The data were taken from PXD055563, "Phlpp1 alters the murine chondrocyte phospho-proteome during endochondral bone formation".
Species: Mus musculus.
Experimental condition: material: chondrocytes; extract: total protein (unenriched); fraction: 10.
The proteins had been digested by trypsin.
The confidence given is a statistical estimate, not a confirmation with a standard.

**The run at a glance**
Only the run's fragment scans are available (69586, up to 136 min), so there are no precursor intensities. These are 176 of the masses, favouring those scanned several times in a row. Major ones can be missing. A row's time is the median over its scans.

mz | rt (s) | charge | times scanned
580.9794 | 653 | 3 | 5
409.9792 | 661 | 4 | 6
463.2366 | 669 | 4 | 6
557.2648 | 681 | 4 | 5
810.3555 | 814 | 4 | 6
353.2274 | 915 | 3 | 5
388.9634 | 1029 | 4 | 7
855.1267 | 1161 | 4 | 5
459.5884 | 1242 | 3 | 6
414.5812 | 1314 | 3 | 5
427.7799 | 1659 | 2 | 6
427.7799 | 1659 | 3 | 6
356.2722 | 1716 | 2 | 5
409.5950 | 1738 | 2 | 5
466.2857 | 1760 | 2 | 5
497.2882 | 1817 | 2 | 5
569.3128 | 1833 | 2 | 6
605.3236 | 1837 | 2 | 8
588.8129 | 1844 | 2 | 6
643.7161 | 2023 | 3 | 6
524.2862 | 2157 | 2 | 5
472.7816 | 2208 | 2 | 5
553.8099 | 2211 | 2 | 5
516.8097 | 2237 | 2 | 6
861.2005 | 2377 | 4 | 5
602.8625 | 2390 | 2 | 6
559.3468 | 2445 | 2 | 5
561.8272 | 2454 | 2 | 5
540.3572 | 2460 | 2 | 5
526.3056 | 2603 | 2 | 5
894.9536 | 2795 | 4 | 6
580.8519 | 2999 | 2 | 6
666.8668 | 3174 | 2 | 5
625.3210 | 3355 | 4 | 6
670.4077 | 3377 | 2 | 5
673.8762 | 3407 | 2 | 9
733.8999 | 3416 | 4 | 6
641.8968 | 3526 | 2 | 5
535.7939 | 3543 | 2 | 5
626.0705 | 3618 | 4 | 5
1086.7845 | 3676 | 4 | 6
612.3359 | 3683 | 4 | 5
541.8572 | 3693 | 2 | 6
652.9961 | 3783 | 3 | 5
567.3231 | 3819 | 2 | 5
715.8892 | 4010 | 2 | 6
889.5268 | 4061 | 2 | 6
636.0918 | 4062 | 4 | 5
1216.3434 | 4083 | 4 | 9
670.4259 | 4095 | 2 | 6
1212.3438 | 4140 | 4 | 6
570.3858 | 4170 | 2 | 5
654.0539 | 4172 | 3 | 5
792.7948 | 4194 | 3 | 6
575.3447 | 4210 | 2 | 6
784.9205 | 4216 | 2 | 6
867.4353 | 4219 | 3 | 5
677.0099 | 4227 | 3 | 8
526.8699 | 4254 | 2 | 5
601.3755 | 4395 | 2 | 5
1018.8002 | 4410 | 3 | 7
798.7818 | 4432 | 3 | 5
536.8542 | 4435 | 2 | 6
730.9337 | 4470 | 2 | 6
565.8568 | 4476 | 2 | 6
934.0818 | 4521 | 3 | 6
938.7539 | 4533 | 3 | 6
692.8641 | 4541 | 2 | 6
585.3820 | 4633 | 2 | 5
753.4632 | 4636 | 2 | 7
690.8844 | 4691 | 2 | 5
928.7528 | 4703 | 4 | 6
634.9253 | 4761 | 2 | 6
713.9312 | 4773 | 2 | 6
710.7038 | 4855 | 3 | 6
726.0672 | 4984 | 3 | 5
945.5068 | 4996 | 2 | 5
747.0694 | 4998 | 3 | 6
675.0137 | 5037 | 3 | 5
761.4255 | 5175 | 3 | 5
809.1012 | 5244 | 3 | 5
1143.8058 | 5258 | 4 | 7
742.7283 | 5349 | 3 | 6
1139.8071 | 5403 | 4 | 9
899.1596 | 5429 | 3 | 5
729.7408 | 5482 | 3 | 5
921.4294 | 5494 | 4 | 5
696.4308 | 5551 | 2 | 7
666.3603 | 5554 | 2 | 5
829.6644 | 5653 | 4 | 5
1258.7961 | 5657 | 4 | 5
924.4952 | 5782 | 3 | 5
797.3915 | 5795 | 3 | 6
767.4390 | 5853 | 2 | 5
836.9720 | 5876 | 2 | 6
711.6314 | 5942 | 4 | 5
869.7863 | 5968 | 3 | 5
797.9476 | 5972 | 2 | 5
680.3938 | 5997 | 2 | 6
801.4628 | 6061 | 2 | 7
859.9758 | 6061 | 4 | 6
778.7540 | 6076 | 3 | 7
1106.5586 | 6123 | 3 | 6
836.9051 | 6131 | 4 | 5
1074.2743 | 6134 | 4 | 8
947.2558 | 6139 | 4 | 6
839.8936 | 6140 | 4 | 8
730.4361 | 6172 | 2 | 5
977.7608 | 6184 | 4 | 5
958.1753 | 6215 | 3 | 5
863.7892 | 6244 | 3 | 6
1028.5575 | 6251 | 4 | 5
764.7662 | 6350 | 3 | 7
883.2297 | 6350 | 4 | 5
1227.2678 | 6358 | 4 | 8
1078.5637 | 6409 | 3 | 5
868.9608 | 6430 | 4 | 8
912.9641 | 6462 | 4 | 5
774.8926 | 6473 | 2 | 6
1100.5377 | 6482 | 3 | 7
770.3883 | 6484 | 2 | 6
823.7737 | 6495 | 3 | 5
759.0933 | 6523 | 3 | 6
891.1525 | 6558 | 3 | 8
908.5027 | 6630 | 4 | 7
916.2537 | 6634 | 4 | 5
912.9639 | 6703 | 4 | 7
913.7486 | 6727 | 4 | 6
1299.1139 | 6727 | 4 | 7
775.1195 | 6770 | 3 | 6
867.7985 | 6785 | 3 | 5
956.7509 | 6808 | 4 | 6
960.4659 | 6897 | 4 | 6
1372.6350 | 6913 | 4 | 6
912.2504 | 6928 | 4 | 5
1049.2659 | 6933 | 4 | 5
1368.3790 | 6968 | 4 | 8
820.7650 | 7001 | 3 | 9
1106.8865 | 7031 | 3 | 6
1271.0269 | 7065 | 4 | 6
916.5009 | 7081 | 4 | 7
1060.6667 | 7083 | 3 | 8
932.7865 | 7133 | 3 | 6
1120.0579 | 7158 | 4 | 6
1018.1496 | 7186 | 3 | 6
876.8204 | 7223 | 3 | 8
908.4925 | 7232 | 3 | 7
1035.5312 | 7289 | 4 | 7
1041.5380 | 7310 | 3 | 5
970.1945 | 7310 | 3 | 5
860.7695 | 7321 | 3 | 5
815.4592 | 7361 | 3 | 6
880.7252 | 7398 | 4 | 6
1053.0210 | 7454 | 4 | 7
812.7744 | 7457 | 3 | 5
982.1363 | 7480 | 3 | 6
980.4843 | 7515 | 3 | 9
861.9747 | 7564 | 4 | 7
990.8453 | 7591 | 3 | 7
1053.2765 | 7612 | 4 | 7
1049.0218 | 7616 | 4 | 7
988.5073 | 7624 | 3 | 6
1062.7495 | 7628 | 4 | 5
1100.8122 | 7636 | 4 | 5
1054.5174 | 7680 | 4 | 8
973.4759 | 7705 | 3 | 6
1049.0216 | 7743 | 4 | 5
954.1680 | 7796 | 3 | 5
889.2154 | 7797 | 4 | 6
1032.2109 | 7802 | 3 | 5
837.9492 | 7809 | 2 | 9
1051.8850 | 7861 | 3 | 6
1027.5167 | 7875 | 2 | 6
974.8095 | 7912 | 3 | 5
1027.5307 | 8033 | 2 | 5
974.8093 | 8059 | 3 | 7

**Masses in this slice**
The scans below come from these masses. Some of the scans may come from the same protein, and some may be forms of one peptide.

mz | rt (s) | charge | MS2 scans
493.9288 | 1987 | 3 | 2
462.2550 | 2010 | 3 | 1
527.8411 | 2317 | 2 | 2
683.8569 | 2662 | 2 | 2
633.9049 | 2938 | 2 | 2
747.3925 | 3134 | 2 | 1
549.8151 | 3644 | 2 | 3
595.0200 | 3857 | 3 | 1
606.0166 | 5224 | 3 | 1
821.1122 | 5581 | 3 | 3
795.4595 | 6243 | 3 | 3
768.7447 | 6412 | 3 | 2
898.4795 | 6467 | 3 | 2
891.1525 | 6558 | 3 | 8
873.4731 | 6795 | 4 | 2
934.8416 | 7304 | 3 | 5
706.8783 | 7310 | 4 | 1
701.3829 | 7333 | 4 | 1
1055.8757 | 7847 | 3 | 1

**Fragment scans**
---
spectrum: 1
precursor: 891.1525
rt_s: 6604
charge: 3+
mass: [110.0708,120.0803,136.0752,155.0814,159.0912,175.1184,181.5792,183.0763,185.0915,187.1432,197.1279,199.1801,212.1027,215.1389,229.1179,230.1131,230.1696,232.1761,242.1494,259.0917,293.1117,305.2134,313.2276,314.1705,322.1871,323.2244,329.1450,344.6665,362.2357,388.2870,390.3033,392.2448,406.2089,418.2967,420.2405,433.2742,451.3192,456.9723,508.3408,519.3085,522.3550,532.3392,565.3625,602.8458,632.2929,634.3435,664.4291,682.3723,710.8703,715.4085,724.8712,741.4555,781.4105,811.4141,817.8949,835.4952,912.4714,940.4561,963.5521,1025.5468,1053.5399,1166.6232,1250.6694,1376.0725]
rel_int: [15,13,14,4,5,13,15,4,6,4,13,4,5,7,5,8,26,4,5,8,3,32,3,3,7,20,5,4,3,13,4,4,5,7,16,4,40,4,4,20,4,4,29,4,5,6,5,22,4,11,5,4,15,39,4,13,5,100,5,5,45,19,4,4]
Ions assigned: 451.3192 [y1 +K[TMTpro]], 565.3625 [y2 +N], 664.4291 [y3 +V], 835.4952 [y5 +GN], 963.5521 [y6 +Q], 420.2405 [b1 +[TMTpro]-D], 519.3085 [b2 +V], 682.3723 [b3 +Y], 811.4141 [b4 +E], 940.4561 [b5 +E], 1053.5399 [b6 +L], 1166.6232 [b7 +L], 392.2448 [a1], 1025.5468 [a6], 187.1432 [LT-CO internal], 197.1279 [LT-H2O internal], 212.1027 [TQ-H2O internal], 215.1389 [LT internal], 230.1131 [TQ internal], 242.1494 [IQ internal], 259.0917 [EE internal], 293.1117 [YE internal], 314.1705 [AEI internal], 329.1450 [QAE internal], 136.0752 [imm Y], 305.2134 [intact tag]
Leading candidate: [TMTpro]-DVYEELLTQAEIQGNVNK[TMTpro] (confident)

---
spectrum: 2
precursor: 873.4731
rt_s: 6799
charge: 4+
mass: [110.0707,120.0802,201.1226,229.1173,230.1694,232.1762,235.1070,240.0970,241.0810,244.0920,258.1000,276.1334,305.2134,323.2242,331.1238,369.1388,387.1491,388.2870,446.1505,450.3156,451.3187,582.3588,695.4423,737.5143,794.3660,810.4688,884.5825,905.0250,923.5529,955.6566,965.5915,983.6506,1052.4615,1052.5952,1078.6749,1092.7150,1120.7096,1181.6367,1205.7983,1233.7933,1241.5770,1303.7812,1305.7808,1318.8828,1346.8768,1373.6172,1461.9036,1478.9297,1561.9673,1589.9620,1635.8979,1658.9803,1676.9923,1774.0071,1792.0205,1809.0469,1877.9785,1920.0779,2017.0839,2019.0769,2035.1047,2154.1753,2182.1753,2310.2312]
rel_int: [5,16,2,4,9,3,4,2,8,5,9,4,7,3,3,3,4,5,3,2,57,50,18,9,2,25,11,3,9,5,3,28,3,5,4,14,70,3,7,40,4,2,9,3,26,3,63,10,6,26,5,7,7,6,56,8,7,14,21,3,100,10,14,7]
Ions assigned: 451.3187 [y1 +K[TMTpro]], 582.3588 [y2 +M], 695.4423 [y3 +L], 810.4688 [y4 +D], 923.5529 [y5 +L], 1052.5952 [y6 +E], 1181.6367 [y7 +E], 737.5143 [b1 +[TMTpro]-K[TMTpro]], 884.5825 [b2 +F], 983.6506 [b3 +V], 1120.7096 [b4 +H], 1233.7933 [b5 +L], 1346.8768 [b6 +L], 1461.9036 [b7 +D], 1589.9620 [b8 +Q], 1676.9923 [b9 +S], 1792.0205 [b10 +D], 1920.0779 [b11 +Q], 2035.1047 [b12 +D], 2182.1753 [b13 +F], 2310.2312 [b14 +Q], 1658.9803 [b9-H2O], 1774.0071 [b10-H2O], 2017.0839 [b12-H2O], 955.6566 [a3], 1092.7150 [a4], 1205.7983 [a5], 1318.8828 [a6], 1561.9673 [a8], 2154.1753 [a13], 201.1226 [LD-CO internal], 229.1173 [LD internal], 244.0920 [DQ internal], 276.1334 [FQ internal], 331.1238 [DQS internal], 369.1388 [QEE-H2O internal], 387.1491 [QEE internal], 446.1505 [DQSD internal], 110.0707 [imm H], 120.0802 [imm F], 305.2134 [intact tag]
Leading candidate: [TMTpro]-K[TMTpro]FVHLLDQSDQDFQEELDLMK[TMTpro] (confident)

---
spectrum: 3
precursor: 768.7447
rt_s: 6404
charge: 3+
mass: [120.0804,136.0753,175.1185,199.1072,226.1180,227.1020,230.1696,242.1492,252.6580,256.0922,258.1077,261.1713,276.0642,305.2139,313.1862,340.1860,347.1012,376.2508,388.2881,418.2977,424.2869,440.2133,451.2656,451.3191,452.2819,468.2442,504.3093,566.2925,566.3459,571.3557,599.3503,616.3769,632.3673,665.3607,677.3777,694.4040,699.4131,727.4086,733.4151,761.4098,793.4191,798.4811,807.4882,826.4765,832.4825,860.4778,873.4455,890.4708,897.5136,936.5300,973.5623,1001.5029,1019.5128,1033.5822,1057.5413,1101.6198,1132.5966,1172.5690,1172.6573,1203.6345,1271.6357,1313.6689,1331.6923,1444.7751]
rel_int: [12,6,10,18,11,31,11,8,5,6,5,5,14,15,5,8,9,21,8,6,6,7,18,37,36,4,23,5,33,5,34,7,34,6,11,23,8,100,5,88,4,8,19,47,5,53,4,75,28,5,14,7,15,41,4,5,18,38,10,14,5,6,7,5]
Ions assigned: 451.3191 [y1 +K[TMTpro]], 566.3459 [y2 +D], 694.4040 [y3 +Q], 807.4882 [y4 +L], 936.5300 [y5 +E], 1033.5822 [y6 +P], 452.2819 [b1 +[TMTpro]-F], 599.3503 [b2 +F], 727.4086 [b3 +Q], 826.4765 [b4 +V], 897.5136 [b5 +A], 1057.5413 [b6 +C[Carbamidomethyl]], 1172.5690 [b7 +D], 1271.6357 [b8 +V], 677.3777 [y3-NH3], 424.2869 [a1], 571.3557 [a2], 699.4131 [a3], 798.4811 [a4], 199.1072 [PE-CO internal], 227.1020 [PE internal], 242.1492 [LQ internal], 276.0642 [C[Carbamidomethyl]D internal], 340.1860 [PEL internal], 347.1012 [AC[Carbamidomethyl]D internal], 468.2442 [PELQ internal], 120.0804 [imm F], 305.2139 [intact tag]
Leading candidate: [TMTpro]-FFQVAC[Carbamidomethyl]DVPELQDK[TMTpro] (confident)
Likely co-fragmented peptide: [TMTpro]-AQQEVLQALEPQVDYLR, charge 3, m/z 768.76; its peaks: 175.1185 [y1], 451.2656 [y3], 504.3093 [b2], 566.2925 [y4], 632.3673 [b3], 665.3607 [y5], 761.4098 [b4], 793.4191 [y6], 860.4778 [b5], 890.4708 [y7], 973.5623 [b6], 1019.5128 [y8], 1101.6198 [b7], 1132.5966 [y9], 1172.6573 [b8], 1203.6345 [y10], 1331.6923 [y11], 1444.7751 [y12]

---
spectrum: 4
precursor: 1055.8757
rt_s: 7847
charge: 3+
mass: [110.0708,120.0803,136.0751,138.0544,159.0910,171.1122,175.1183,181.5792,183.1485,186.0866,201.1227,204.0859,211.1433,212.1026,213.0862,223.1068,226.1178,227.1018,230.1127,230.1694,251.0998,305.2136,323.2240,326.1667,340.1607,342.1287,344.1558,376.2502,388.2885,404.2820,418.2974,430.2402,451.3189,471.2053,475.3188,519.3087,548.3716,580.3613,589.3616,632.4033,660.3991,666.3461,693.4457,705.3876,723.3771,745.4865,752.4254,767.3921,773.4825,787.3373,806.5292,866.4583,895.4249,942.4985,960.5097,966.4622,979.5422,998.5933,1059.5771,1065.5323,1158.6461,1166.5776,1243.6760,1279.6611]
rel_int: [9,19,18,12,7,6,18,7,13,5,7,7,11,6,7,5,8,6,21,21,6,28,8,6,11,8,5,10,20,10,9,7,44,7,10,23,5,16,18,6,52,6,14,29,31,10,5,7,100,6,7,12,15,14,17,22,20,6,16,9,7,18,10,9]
Ions assigned: 175.1183 [y1 +R], 1166.5776 [y21 2+], 589.3616 [b3 +[TMTpro]-GQV], 1059.5771 [b8], 1158.6461 [b9 +V], 305.2136 [intact tag]
Leading candidate: [TMTpro]-GQVGGEINVEMDAAP[Oxidation]GVDLSRILSEMR via the M+2 peak (possible) / [TMTpro]-GQVGGEINVEMDAAPGVDLSRILSEM[Oxidation]R via the M+2 peak (unlikely) / [TMTpro]-GQVGGEINVEM[Oxidation]DAAPGVDLSRILSEMR via the M+2 peak (unlikely)

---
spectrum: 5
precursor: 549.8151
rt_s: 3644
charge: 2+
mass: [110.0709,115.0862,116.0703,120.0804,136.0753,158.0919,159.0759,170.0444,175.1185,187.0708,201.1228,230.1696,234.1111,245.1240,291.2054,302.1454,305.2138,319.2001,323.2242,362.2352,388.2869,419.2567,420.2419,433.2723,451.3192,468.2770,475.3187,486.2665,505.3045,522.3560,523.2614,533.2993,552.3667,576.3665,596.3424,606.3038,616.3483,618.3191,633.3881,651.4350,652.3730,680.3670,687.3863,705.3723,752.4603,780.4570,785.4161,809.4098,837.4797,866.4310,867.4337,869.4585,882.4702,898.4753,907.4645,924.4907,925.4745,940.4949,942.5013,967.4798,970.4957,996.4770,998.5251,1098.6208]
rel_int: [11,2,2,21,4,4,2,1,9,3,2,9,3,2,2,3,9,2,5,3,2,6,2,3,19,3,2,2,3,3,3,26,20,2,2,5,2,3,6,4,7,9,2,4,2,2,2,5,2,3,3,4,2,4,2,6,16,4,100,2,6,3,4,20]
Ions assigned: 175.1185 [y1 +R], 523.2614 [y5], 362.2352 [b1 +[TMTpro]-G], 475.3187 [b2 +L], 576.3665 [b3 +T], 633.3881 [b4 +G], 780.4570 [b5 +F], 837.4797 [b6 +G], 158.0919 [y1-NH3], 245.1240 [y2-NH3], 302.1454 [y3-NH3], 606.3038 [y6-H2O], 752.4603 [a5], 1098.6208 [parent], 120.0804 [imm F], 305.2138 [intact tag]
Leading candidate: [TMTpro]-GLTGFGSR (confident)

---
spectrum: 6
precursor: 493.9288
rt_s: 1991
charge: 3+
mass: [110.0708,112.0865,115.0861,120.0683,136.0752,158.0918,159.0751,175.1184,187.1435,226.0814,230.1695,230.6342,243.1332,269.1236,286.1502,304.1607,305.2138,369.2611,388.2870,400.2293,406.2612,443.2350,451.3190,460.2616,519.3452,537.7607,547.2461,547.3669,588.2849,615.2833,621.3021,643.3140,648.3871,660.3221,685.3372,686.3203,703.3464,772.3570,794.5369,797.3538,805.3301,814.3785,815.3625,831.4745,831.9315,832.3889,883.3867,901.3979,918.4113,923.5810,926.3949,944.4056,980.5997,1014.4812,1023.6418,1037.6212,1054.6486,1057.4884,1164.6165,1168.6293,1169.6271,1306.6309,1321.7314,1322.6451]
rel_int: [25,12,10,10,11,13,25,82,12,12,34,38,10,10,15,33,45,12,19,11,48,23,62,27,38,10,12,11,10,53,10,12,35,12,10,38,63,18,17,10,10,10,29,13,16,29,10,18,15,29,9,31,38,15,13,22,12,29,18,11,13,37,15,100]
Ions assigned: 175.1184 [y1 +R], 304.1607 [y2 +E], 460.2616 [y3 +R], 230.6342 [y3 2+], 703.3464 [y6 +AGD], 832.3889 [y7 +E], 537.7607 [y9 2+ +LE], 406.2612 [b1 +[TMTpro]-T], 519.3452 [b2 +L], 648.3871 [b3 +E], 158.0918 [y1-NH3], 286.1502 [y2-H2O], 443.2350 [y3-NH3], 615.2833 [y5-NH3], 685.3372 [y6-H2O], 686.3203 [y6-NH3], 814.3785 [y7-H2O], 815.3625 [y7-NH3], 944.4056 [y8-NH3], 1057.4884 [y9-NH3], 243.1332 [LE internal], 112.0865 [imm R-NH3], 305.2138 [intact tag]
Leading candidate: [TMTpro]-TLEEAGDRER (confident)

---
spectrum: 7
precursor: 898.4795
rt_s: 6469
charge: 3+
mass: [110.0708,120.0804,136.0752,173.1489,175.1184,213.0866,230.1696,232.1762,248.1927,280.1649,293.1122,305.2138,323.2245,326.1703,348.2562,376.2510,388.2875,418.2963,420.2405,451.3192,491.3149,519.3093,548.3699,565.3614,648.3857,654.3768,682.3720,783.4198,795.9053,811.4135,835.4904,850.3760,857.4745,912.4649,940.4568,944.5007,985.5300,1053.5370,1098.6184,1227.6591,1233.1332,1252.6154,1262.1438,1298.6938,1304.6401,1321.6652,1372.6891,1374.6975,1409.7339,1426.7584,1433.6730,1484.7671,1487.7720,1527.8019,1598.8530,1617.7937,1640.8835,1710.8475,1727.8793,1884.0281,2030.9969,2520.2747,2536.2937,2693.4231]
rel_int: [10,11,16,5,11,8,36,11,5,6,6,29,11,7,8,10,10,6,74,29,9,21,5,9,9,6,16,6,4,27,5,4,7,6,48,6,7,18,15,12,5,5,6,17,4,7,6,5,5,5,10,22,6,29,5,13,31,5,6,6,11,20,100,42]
Against scan 1, the neutral mass is about 21.98 Da heavier. Shared peaks include that scan's b2, b3, b4, b5, b6, y1, y2 and y5.
Ions assigned: 451.3192 [y1 +K[TMTpro]], 565.3614 [y2 +N], 835.4904 [y5 +GNV], 1227.6591 [y8 +E[Cation:Na]IQ], 1298.6938 [y9 +A], 1426.7584 [y10 +Q], 1527.8019 [y11 +T], 1640.8835 [y12 +L], 420.2405 [b1 +[TMTpro]-D], 519.3093 [b2 +V], 682.3720 [b3 +Y], 811.4135 [b4 +E], 940.4568 [b5 +E], 1053.5370 [b6 +L], 1617.7937 [b11], 1409.7339 [y10-NH3], 491.3149 [a2], 654.3768 [a3], 783.4198 [a4], 912.4649 [a5], 2693.4231 [parent], 293.1122 [YE internal], 136.0752 [imm Y], 305.2138 [intact tag]
Leading candidate: [TMTpro]-DVYEELLTQAEIQGNVNK[TMTpro] + a sodium ion in place of a proton (+21.982 Da) (site open) (probable)

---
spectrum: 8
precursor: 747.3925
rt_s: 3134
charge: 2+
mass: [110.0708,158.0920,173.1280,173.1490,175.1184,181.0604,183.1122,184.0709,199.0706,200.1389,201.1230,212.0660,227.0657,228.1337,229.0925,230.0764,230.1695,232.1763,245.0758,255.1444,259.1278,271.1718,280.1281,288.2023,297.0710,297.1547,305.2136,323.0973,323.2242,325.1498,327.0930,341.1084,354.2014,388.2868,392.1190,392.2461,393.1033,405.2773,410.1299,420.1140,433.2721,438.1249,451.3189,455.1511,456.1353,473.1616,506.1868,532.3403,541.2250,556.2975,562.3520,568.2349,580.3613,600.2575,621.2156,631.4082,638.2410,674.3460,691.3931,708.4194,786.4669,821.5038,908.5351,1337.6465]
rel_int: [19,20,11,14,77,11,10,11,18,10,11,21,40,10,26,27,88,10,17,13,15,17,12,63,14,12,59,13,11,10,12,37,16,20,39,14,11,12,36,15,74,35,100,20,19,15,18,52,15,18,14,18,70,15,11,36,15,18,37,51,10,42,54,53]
Ions assigned: 451.3189 [y1 +K[TMTpro]], 580.3613 [y2 +E], 708.4194 [y3 +Q], 821.5038 [y4 +L], 908.5351 [y5 +S], 245.0758 [b2 +ED], 473.1616 [b4 +NN], 562.3520 [y2-H2O], 691.3931 [y3-NH3], 227.0657 [b2-H2O], 341.1084 [b3-H2O], 455.1511 [b4-H2O], 456.1353 [b4-NH3], 568.2349 [b5-H2O], 305.2136 [intact tag]
Leading candidate: EDNNLSLQEK[TMTpro] (confident)

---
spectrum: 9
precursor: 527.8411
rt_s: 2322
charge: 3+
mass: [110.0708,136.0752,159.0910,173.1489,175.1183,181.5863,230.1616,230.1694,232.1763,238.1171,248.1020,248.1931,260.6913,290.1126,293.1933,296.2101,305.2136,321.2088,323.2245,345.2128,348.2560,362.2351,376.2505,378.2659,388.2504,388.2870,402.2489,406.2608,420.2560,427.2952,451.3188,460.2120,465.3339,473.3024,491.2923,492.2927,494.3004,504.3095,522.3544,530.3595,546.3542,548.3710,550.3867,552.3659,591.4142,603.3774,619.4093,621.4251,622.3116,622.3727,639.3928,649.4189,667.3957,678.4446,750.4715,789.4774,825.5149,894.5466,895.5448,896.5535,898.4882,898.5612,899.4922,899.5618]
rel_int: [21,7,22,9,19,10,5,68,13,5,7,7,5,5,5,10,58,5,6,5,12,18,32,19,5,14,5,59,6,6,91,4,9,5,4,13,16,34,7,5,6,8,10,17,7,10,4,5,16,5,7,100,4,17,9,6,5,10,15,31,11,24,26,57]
Ions assigned: nothing assigned
Leading candidate: unassigned

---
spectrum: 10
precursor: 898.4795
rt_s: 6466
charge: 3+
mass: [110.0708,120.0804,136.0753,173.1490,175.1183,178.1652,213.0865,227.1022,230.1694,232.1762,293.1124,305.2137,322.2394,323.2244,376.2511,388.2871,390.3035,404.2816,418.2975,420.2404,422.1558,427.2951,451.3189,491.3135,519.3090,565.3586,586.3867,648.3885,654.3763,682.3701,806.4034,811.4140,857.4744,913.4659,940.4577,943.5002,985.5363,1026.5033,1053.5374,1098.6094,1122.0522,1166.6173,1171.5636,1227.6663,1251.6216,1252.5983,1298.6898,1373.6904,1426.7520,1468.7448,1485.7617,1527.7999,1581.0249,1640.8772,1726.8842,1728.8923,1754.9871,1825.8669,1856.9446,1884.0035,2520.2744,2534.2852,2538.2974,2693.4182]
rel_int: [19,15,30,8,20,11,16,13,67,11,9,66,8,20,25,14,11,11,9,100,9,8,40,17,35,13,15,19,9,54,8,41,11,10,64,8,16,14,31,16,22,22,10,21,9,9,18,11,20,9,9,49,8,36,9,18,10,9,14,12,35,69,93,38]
Same neutral mass and time as scan 7, whose b5, b6, y2, y8, y9, y10, y11 and y12 recur. So this is probably the same peptide, although on its own this scan gives no match.
Ions assigned: nothing assigned
Leading candidate: unidentified

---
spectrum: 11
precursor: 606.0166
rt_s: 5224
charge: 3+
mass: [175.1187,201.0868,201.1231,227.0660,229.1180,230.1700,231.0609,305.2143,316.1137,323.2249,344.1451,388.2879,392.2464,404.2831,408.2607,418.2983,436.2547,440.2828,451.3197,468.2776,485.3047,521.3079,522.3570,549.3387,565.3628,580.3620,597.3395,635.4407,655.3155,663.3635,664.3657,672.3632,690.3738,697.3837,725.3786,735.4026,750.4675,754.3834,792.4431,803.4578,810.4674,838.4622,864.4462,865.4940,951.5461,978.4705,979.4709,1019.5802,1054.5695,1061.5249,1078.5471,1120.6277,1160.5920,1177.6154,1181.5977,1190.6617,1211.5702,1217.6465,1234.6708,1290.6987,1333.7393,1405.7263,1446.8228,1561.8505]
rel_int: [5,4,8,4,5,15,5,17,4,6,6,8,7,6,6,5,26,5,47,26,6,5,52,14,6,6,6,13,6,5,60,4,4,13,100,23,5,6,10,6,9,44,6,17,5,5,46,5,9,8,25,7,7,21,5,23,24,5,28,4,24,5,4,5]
Ions assigned: 451.3197 [y1 +K[TMTpro]], 522.3570 [y2 +A], 635.4407 [y3 +I], 750.4675 [y4 +D], 865.4940 [y5 +N[Deamidated]], 468.2776 [b1 +[TMTpro]-Y], 725.3786 [b3 +QE], 838.4622 [b4 +L], 951.5461 [b5 +I], 1181.5977 [b7 +N[Deamidated]D], 440.2828 [a1], 697.3837 [a3], 810.4674 [a4], 344.1451 [IN[Deamidated]D internal], 305.2143 [intact tag]
Leading candidate: [TMTpro]-YQELIN[Deamidated]DIAK[TMTpro] (confident)

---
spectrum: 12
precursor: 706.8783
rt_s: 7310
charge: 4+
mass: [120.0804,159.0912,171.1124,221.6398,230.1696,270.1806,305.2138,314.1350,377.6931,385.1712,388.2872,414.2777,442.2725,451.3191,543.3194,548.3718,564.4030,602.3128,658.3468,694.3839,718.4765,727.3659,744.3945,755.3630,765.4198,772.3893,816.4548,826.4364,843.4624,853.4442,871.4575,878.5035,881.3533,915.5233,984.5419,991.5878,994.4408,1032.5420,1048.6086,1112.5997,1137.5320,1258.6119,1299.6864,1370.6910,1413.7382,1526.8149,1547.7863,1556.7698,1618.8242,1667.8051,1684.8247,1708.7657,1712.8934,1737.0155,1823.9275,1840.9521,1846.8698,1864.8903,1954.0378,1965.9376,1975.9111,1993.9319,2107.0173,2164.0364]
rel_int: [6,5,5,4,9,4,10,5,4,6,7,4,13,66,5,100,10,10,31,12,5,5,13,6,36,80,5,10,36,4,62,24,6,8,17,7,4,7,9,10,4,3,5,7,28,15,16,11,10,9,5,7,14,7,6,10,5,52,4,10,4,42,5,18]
Ions assigned: 451.3191 [y1 +K[TMTpro]], 548.3718 [y2 +P], 718.4765 [y4 +GL], 1299.6864 [y9], 1413.7382 [y10 +N], 1526.8149 [y11 +L], 1712.8934 [y12 +W], 1840.9521 [y13 +Q], 1954.0378 [y14 +I], 442.2725 [b1 +[TMTpro]-H], 221.6398 [b1 2+], 543.3194 [b2 +T], 658.3468 [b3 +D], 772.3893 [b4 +N], 871.4575 [b5 +V], 984.5419 [b6 +I], 1112.5997 [b7 +Q], 1864.8903 [b13], 1993.9319 [b14 +E], 2107.0173 [b15 +I], 2164.0364 [b16 +G], 1823.9275 [y13-NH3], 755.3630 [b4-NH3], 377.6931 [b4-H2O 2+], 853.4442 [b5-H2O], 1846.8698 [b13-H2O], 1975.9111 [b14-H2O], 414.2777 [a1], 744.3945 [a4], 843.4624 [a5], 1965.9376 [a14], 171.1124 [IG internal], 159.0912 [imm W], 305.2138 [intact tag]
Leading candidate: [TMTpro]-HTDNVIQWLNAMDEIGLPK[TMTpro] plus a sodium ion in place of a proton (+21.982 Da), site not determined (probable)

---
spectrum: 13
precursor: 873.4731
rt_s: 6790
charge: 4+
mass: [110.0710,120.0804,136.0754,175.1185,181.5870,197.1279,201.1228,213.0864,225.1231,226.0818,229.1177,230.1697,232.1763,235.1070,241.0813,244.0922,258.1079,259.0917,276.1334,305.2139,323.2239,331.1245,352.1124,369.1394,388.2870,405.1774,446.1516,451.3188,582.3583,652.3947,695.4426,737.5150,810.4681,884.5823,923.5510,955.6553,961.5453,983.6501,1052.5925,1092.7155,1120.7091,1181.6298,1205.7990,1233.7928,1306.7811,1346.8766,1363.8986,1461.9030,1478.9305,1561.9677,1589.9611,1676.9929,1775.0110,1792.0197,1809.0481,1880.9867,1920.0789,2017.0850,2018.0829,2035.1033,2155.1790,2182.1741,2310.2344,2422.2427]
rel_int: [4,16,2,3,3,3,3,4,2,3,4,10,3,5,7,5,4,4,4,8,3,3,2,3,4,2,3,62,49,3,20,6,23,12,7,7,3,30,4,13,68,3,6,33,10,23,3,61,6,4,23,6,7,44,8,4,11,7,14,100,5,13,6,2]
Same precursor as scan 2 and at about the same time. Shared peaks include scan 2's b14, y1, y2, y3, y4, y5, y6 and y7.
Ions assigned: 451.3188 [y1 +K[TMTpro]], 582.3583 [y2 +M], 695.4426 [y3 +L], 810.4681 [y4 +D], 923.5510 [y5 +L], 1052.5925 [y6 +E], 1181.6298 [y7 +E], 737.5150 [b1 +[TMTpro]-K[TMTpro]], 884.5823 [b2 +F], 983.6501 [b3 +V], 1120.7091 [b4 +H], 1233.7928 [b5 +L], 1346.8766 [b6 +L], 1461.9030 [b7 +D], 1589.9611 [b8 +Q], 1676.9929 [b9 +S], 1792.0197 [b10 +D], 1920.0789 [b11 +Q], 2035.1033 [b12 +D], 2182.1741 [b13 +F], 2310.2344 [b14 +Q], 2017.0850 [b12-H2O], 2018.0829 [b12-NH3], 2422.2427 [b15-NH3], 955.6553 [a3], 1092.7155 [a4], 1205.7990 [a5], 1561.9677 [a8], 201.1228 [LD-CO internal], 229.1177 [LD internal], 241.0813 [EE-H2O internal], 244.0922 [DQ internal], 258.1079 [QE internal], 259.0917 [EE internal], 276.1334 [FQ internal], 331.1245 [DQS internal], 405.1774 [FQE internal], 446.1516 [DQSD internal], 110.0710 [imm H], 120.0804 [imm F], 305.2139 [intact tag]
Leading candidate: [TMTpro]-K[TMTpro]FVHLLDQSDQDFQEELDLMK[TMTpro] (confident)

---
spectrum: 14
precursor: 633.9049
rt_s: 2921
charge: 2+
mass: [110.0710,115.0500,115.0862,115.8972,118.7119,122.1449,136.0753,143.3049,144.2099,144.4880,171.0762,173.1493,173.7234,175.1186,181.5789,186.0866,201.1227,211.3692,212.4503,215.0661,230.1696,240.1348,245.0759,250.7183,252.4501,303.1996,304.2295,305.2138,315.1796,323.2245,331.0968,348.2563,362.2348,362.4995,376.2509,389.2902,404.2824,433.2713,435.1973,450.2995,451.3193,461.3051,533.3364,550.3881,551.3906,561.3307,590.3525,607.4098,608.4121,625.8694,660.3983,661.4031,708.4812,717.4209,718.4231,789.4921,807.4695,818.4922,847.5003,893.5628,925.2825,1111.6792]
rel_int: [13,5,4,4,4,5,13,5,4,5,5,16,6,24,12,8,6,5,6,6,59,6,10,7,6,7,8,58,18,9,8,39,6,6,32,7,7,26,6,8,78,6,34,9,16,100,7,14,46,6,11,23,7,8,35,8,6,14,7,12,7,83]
Ions assigned: 451.3193 [y1 +K[TMTpro]], 550.3881 [y2 +V], 607.4098 [y3 +G], 376.2509 [b1 +[TMTpro]-A], 433.2713 [b2 +G], 561.3307 [b3 +Q], 660.3983 [b4 +V], 717.4209 [b5 +G], 348.2563 [a1], 533.3364 [a3], 305.2138 [intact tag]
Leading candidate: [TMTpro]-AGQVGVK[TMTpro] (confident)

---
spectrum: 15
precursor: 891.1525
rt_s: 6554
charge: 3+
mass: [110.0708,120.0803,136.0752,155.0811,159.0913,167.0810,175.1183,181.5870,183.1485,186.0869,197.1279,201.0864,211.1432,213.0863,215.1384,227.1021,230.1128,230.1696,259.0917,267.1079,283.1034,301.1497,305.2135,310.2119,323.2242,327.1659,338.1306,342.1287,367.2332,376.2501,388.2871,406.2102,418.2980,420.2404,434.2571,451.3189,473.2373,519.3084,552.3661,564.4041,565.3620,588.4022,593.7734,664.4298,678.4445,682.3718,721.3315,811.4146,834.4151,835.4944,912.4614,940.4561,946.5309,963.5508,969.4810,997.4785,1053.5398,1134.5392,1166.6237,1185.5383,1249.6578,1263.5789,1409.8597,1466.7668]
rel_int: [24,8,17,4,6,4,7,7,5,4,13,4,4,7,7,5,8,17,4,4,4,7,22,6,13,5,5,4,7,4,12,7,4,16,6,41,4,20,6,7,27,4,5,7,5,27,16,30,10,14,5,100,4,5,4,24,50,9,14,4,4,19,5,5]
The same precursor as scan 1. Shared peaks include that scan's b5, b6, b7, y1, y2, y3, y5 and y6.
Ions assigned: 451.3189 [y1 +K[TMTpro]], 565.3620 [y2 +N], 664.4298 [y3 +V], 835.4944 [y5 +GN], 963.5508 [y6 +Q], 420.2404 [b1 +[TMTpro]-D], 519.3084 [b2 +V], 682.3718 [b3 +Y], 811.4146 [b4 +E], 940.4561 [b5 +E], 1053.5398 [b6 +L], 1166.6237 [b7 +L], 1466.7668 [b10 +TQA], 946.5309 [y6-NH3], 1249.6578 [b8-H2O], 912.4614 [a5], 186.0869 [QG internal], 197.1279 [LT-H2O internal], 201.0864 [AE internal], 215.1384 [LT internal], 230.1128 [TQ internal], 259.0917 [EE internal], 301.1497 [TQA internal], 136.0752 [imm Y], 305.2135 [intact tag]
Leading candidate: [TMTpro]-DVYEELLTQAEIQGNVNK[TMTpro] (confident)

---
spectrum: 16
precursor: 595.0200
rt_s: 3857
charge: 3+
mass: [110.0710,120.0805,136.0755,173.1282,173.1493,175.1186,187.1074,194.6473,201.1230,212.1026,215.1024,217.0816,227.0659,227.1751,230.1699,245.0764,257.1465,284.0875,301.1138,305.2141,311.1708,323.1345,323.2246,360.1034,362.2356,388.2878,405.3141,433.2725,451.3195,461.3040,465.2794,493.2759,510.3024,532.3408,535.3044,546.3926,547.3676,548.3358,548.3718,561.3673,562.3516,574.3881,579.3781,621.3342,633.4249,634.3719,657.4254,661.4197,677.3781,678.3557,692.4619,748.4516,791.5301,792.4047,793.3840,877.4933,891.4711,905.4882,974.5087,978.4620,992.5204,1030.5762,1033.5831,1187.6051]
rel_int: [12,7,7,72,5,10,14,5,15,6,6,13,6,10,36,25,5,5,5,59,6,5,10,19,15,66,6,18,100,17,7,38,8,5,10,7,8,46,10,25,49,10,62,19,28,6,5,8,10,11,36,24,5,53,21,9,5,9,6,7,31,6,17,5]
Ions assigned: 451.3195 [y1 +K[TMTpro]], 579.3781 [y2 +Q], 692.4619 [y3 +L], 791.5301 [y4 +V], 201.1230 [b2 +SL], 633.4249 [b3 +K[TMTpro]], 748.4516 [b4 +D], 877.4933 [b5 +E], 992.5204 [b6 +D], 561.3673 [y2-H2O], 562.3516 [y2-NH3], 974.5087 [b6-H2O], 173.1282 [a2], 360.1034 [DED internal], 661.4197 [LK[TMTpro]D internal], 677.3781 [K[TMTpro]DE internal], 792.4047 [K[TMTpro]DED internal], 305.2141 [intact tag]
Leading candidate: SLK[TMTpro]DEDVLQK[TMTpro] (confident)

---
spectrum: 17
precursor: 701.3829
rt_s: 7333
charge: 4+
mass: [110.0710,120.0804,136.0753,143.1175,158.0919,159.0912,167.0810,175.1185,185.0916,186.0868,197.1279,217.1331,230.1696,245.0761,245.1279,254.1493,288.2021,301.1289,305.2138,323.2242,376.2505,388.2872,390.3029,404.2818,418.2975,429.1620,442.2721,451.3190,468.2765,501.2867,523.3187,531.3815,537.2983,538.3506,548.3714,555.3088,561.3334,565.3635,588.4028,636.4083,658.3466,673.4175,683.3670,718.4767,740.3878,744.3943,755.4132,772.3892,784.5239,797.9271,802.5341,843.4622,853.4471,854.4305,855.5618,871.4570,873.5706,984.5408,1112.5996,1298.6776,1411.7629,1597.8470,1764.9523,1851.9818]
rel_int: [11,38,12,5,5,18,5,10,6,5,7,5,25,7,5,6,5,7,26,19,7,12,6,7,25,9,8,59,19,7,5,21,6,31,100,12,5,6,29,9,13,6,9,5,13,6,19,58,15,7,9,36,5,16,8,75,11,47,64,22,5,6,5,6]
Relative to scan 12, this peptide measures about 21.98 Da lighter. Recurring here: that scan's b3, b4, b5, b6, b7, y1, y2 and y4.
Ions assigned: 451.3190 [y1 +K[TMTpro]], 548.3714 [y2 +P], 718.4767 [y4 +GL], 442.2721 [b1 +[TMTpro]-H], 658.3466 [b3 +TD], 772.3892 [b4 +N], 871.4570 [b5 +V], 984.5408 [b6 +I], 1112.5996 [b7 +Q], 1298.6776 [b8 +W], 1411.7629 [b9 +L], 853.4471 [b5-H2O], 854.4305 [b5-NH3], 744.3943 [a4], 843.4622 [a5], 158.0919 [NA-CO internal], 186.0868 [NA internal], 245.0761 [DE internal], 110.0710 [imm H], 159.0912 [imm W], 305.2138 [intact tag]
Leading candidate: [TMTpro]-HTDNVIQWLNAMDEIGLPK[TMTpro] (confident)

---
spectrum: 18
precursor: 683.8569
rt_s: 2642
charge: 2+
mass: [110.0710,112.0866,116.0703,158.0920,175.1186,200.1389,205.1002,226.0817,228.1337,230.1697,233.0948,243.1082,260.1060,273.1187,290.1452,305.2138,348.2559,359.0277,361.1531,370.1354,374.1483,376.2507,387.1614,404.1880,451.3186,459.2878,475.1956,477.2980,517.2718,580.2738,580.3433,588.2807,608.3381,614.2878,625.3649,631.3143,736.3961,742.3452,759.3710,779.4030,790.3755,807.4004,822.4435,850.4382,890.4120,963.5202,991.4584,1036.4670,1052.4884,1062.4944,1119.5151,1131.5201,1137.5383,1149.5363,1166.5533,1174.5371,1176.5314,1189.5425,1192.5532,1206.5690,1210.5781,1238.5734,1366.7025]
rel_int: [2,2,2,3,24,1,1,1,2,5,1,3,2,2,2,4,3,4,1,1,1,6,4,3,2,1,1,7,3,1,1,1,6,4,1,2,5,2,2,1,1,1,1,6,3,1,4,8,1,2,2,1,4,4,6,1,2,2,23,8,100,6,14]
Ions assigned: 175.1186 [y1 +R], 290.1452 [y2 +D], 404.1880 [y3 +N], 517.2718 [y4 +L], 631.3143 [y5 +N], 759.3710 [y6 +Q], 890.4120 [y7 +M], 991.4584 [y8 +T], 376.2507 [b1 +[TMTpro]-A], 477.2980 [b2 +T], 608.3381 [b3 +M], 736.3961 [b4 +Q], 850.4382 [b5 +N], 963.5202 [b6 +L], 158.0920 [y1-NH3], 273.1187 [y2-NH3], 387.1614 [y3-NH3], 614.2878 [y5-NH3], 742.3452 [y6-NH3], 459.2878 [b2-H2O], 348.2559 [a1], 580.3433 [a3], 822.4435 [a5], 1366.7025 [parent], 361.1531 [TMQ internal], 374.1483 [MQN internal], 475.1956 [TMQN internal], 112.0866 [imm R-NH3], 305.2138 [intact tag]
Leading candidate: [TMTpro]-ATMQNLNDR (confident)

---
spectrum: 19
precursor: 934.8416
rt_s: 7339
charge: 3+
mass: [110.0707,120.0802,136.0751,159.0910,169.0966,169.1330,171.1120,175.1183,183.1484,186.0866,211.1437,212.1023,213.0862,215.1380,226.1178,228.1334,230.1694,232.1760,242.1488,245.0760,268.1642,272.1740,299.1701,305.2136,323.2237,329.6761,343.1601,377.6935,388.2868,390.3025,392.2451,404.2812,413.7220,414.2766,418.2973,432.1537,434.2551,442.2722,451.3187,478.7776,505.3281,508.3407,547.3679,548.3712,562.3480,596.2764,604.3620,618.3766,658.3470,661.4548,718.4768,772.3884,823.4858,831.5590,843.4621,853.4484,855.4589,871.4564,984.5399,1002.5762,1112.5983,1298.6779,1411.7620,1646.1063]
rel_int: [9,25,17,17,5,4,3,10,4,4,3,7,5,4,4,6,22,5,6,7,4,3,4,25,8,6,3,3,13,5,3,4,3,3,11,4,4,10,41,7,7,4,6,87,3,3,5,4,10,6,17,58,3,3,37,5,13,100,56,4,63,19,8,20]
The same neutral mass as scan 17, in a different charge state and at about the same time. The peaks in common include scan 17's b5, b6, b7, b8, b9, y1, y2 and y4.
Ions assigned: 451.3187 [y1 +K[TMTpro]], 548.3712 [y2 +P], 661.4548 [y3 +L], 718.4768 [y4 +G], 831.5590 [y5 +I], 442.2722 [b1 +[TMTpro]-H], 658.3470 [b3 +TD], 329.6761 [b3 2+], 772.3884 [b4 +N], 871.4564 [b5 +V], 984.5399 [b6 +I], 1112.5983 [b7 +Q], 1298.6779 [b8 +W], 1411.7620 [b9 +L], 377.6935 [b4-H2O 2+], 853.4484 [b5-H2O], 414.2766 [a1], 843.4621 [a5], 171.1120 [IG internal], 183.1484 [LP-CO internal], 186.0866 [NA internal], 211.1437 [LP internal], 228.1334 [LN internal], 242.1488 [IQ internal], 245.0760 [DE internal], 268.1642 [GLP internal], 299.1701 [LNA internal], 432.1537 [NAMD internal], 110.0707 [imm H], 159.0910 [imm W], 305.2136 [intact tag]
Leading candidate: [TMTpro]-HTDNVIQWLNAMDEIGLPK[TMTpro] (confident)

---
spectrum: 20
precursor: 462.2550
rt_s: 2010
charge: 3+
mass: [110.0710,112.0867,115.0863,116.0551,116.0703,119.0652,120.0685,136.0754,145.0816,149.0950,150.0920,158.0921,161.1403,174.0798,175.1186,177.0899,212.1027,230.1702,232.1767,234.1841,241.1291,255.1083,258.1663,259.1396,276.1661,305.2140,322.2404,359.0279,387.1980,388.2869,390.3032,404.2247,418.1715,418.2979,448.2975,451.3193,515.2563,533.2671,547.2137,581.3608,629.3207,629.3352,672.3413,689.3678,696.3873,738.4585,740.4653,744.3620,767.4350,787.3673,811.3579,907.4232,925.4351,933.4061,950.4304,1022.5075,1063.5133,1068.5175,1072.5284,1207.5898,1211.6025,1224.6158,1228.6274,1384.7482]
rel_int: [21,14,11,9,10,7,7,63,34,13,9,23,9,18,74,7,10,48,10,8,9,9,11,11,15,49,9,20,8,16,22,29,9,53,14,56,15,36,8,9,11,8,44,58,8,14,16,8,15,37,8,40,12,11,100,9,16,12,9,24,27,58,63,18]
Ions assigned: 175.1186 [y1 +R], 276.1661 [y2 +T], 404.2247 [y3 +Q], 533.2671 [y4 +E], 689.3678 [y5 +R], 418.2979 [b1 +[TMTpro]-I], 581.3608 [b2 +Y], 696.3873 [b3 +D], 158.0921 [y1-NH3], 259.1396 [y2-NH3], 387.1980 [y3-NH3], 515.2563 [y4-H2O], 672.3413 [y5-NH3], 787.3673 [y6-NH3], 950.4304 [y7-NH3], 390.3032 [a1], 1384.7482 [parent], 112.0867 [imm R-NH3], 136.0754 [imm Y], 305.2140 [intact tag]
Leading candidate: [TMTpro]-IYDREQTR (confident)

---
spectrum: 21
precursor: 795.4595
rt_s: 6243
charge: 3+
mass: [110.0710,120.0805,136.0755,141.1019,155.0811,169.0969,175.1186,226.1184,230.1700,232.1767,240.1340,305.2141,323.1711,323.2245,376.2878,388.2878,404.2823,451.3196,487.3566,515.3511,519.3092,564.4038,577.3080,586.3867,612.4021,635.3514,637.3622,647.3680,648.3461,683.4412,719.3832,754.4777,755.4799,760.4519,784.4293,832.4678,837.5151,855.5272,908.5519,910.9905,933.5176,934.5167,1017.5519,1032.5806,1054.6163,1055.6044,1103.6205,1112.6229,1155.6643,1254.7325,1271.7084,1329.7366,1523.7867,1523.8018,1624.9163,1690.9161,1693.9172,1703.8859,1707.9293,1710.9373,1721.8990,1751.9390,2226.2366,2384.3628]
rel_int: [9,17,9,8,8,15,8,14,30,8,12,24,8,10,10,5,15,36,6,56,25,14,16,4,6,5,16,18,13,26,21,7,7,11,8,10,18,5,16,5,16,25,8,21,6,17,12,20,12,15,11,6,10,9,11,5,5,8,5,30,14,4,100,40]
Ions assigned: nothing assigned
Leading candidate: no reliable match

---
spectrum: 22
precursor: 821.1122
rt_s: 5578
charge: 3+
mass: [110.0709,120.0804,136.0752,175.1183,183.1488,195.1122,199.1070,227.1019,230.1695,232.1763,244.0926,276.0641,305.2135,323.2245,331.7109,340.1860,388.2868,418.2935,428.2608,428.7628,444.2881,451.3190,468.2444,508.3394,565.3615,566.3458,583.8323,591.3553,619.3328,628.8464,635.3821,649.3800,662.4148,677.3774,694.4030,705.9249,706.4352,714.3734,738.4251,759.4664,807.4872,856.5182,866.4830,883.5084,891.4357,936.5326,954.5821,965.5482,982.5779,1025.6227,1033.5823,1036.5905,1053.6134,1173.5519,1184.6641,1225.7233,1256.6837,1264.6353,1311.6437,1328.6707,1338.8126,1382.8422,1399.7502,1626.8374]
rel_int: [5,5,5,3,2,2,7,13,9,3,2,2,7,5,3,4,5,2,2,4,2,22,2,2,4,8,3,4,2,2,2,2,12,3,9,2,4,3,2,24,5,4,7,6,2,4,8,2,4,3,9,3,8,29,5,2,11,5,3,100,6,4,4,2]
Ions assigned: 451.3190 [y1 +K[TMTpro]], 566.3458 [y2 +D], 694.4030 [y3 +Q], 807.4872 [y4 +L], 936.5326 [y5 +E], 1033.5823 [y6 +P], 883.5084 [b4], 982.5779 [b5 +V], 1053.6134 [b6 +A], 1328.6707 [b8 +C[Carbamidomethyl]D], 714.3734 [b9 2+ +V], 677.3774 [y3-NH3], 591.3553 [b2-NH3], 738.4251 [b3-NH3], 866.4830 [b4-NH3], 965.5482 [b5-NH3], 1036.5905 [b6-NH3], 1311.6437 [b8-NH3], 954.5821 [a5], 1025.6227 [a6], 199.1070 [PE-CO internal], 227.1019 [PE internal], 244.0926 [QD internal], 276.0641 [C[Carbamidomethyl]D internal], 340.1860 [PEL internal], 468.2444 [PELQ internal], 120.0804 [imm F], 305.2135 [intact tag]
Leading candidate: [TMTpro]-RFFQVAC[Carbamidomethyl]DVPELQDK[TMTpro] via the M+1 peak (confident)

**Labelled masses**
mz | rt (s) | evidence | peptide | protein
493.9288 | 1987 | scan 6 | [TMTpro]-TLEEAGDRER | Ahnak2
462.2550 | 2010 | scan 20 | [TMTpro]-IYDREQTR | Iqgap1
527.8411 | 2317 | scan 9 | unlabelled | -
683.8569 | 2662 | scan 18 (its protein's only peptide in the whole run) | [TMTpro]-ATMQNLNDR | Krt17 (or a close relative), a contaminant (rests on one peptide)
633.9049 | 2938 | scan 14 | [TMTpro]-AGQVGVK[TMTpro] | Ahnak2
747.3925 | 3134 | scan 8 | EDNNLSLQEK[TMTpro] | Iqgap1
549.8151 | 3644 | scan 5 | [TMTpro]-GLTGFGSR | -
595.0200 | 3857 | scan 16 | SLK[TMTpro]DEDVLQK[TMTpro] | Tecr
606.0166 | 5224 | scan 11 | [TMTpro]-YQELIN[Deamidated]DIAK[TMTpro] | Iqgap1
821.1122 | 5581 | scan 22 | [TMTpro]-RFFQVAC[Carbamidomethyl]DVPELQDK[TMTpro] via the M+1 peak | Iqgap1
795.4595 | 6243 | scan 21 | unlabelled | -
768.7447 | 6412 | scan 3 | [TMTpro]-FFQVAC[Carbamidomethyl]DVPELQDK[TMTpro] | Iqgap1
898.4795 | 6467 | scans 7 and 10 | [TMTpro]-DVYEELLTQAEIQGNVNK[TMTpro] and a sodium ion in place of a proton (+21.982 Da), position not fixed by the fragments | Iqgap1
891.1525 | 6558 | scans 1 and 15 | [TMTpro]-DVYEELLTQAEIQGNVNK[TMTpro] | Iqgap1
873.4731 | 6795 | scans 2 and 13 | [TMTpro]-K[TMTpro]FVHLLDQSDQDFQEELDLMK[TMTpro] | Iqgap1
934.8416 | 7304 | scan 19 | [TMTpro]-HTDNVIQWLNAMDEIGLPK[TMTpro] | Iqgap1
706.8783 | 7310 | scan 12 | [TMTpro]-HTDNVIQWLNAMDEIGLPK[TMTpro] and a sodium ion in place of a proton (+21.982 Da), position not fixed by the fragments | Iqgap1
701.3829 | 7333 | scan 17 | [TMTpro]-HTDNVIQWLNAMDEIGLPK[TMTpro] | Iqgap1
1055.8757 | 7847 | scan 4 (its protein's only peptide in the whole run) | [TMTpro]-GQVGGEINVEMDAAP[Oxidation]GVDLSRILSEMR via the M+2 peak (only a guess) | Krt17 (or a close relative), a contaminant, if the peptide is right (rests on one peptide)

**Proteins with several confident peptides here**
- Scans 1, 2, 3, 7, 8, 11, 12, 13, 15, 17, 19, 20 and 22: 8 peptides of Ras GTPase-activating-like protein IQGAP1 (Iqgap1, Q9JKF1). These scans cover residues 95-102, 112-130, 285-302, 871-891, 1264-1278, 1446-1455 and 1478-1487 of its 1657 residues.
- Scans 6 and 14: 2 peptides of AHNAK nucleoprotein 2 (Ahnak2, A0A7N9VR94). These scans cover residues 225-234 and 556-562 of its 3501 residues.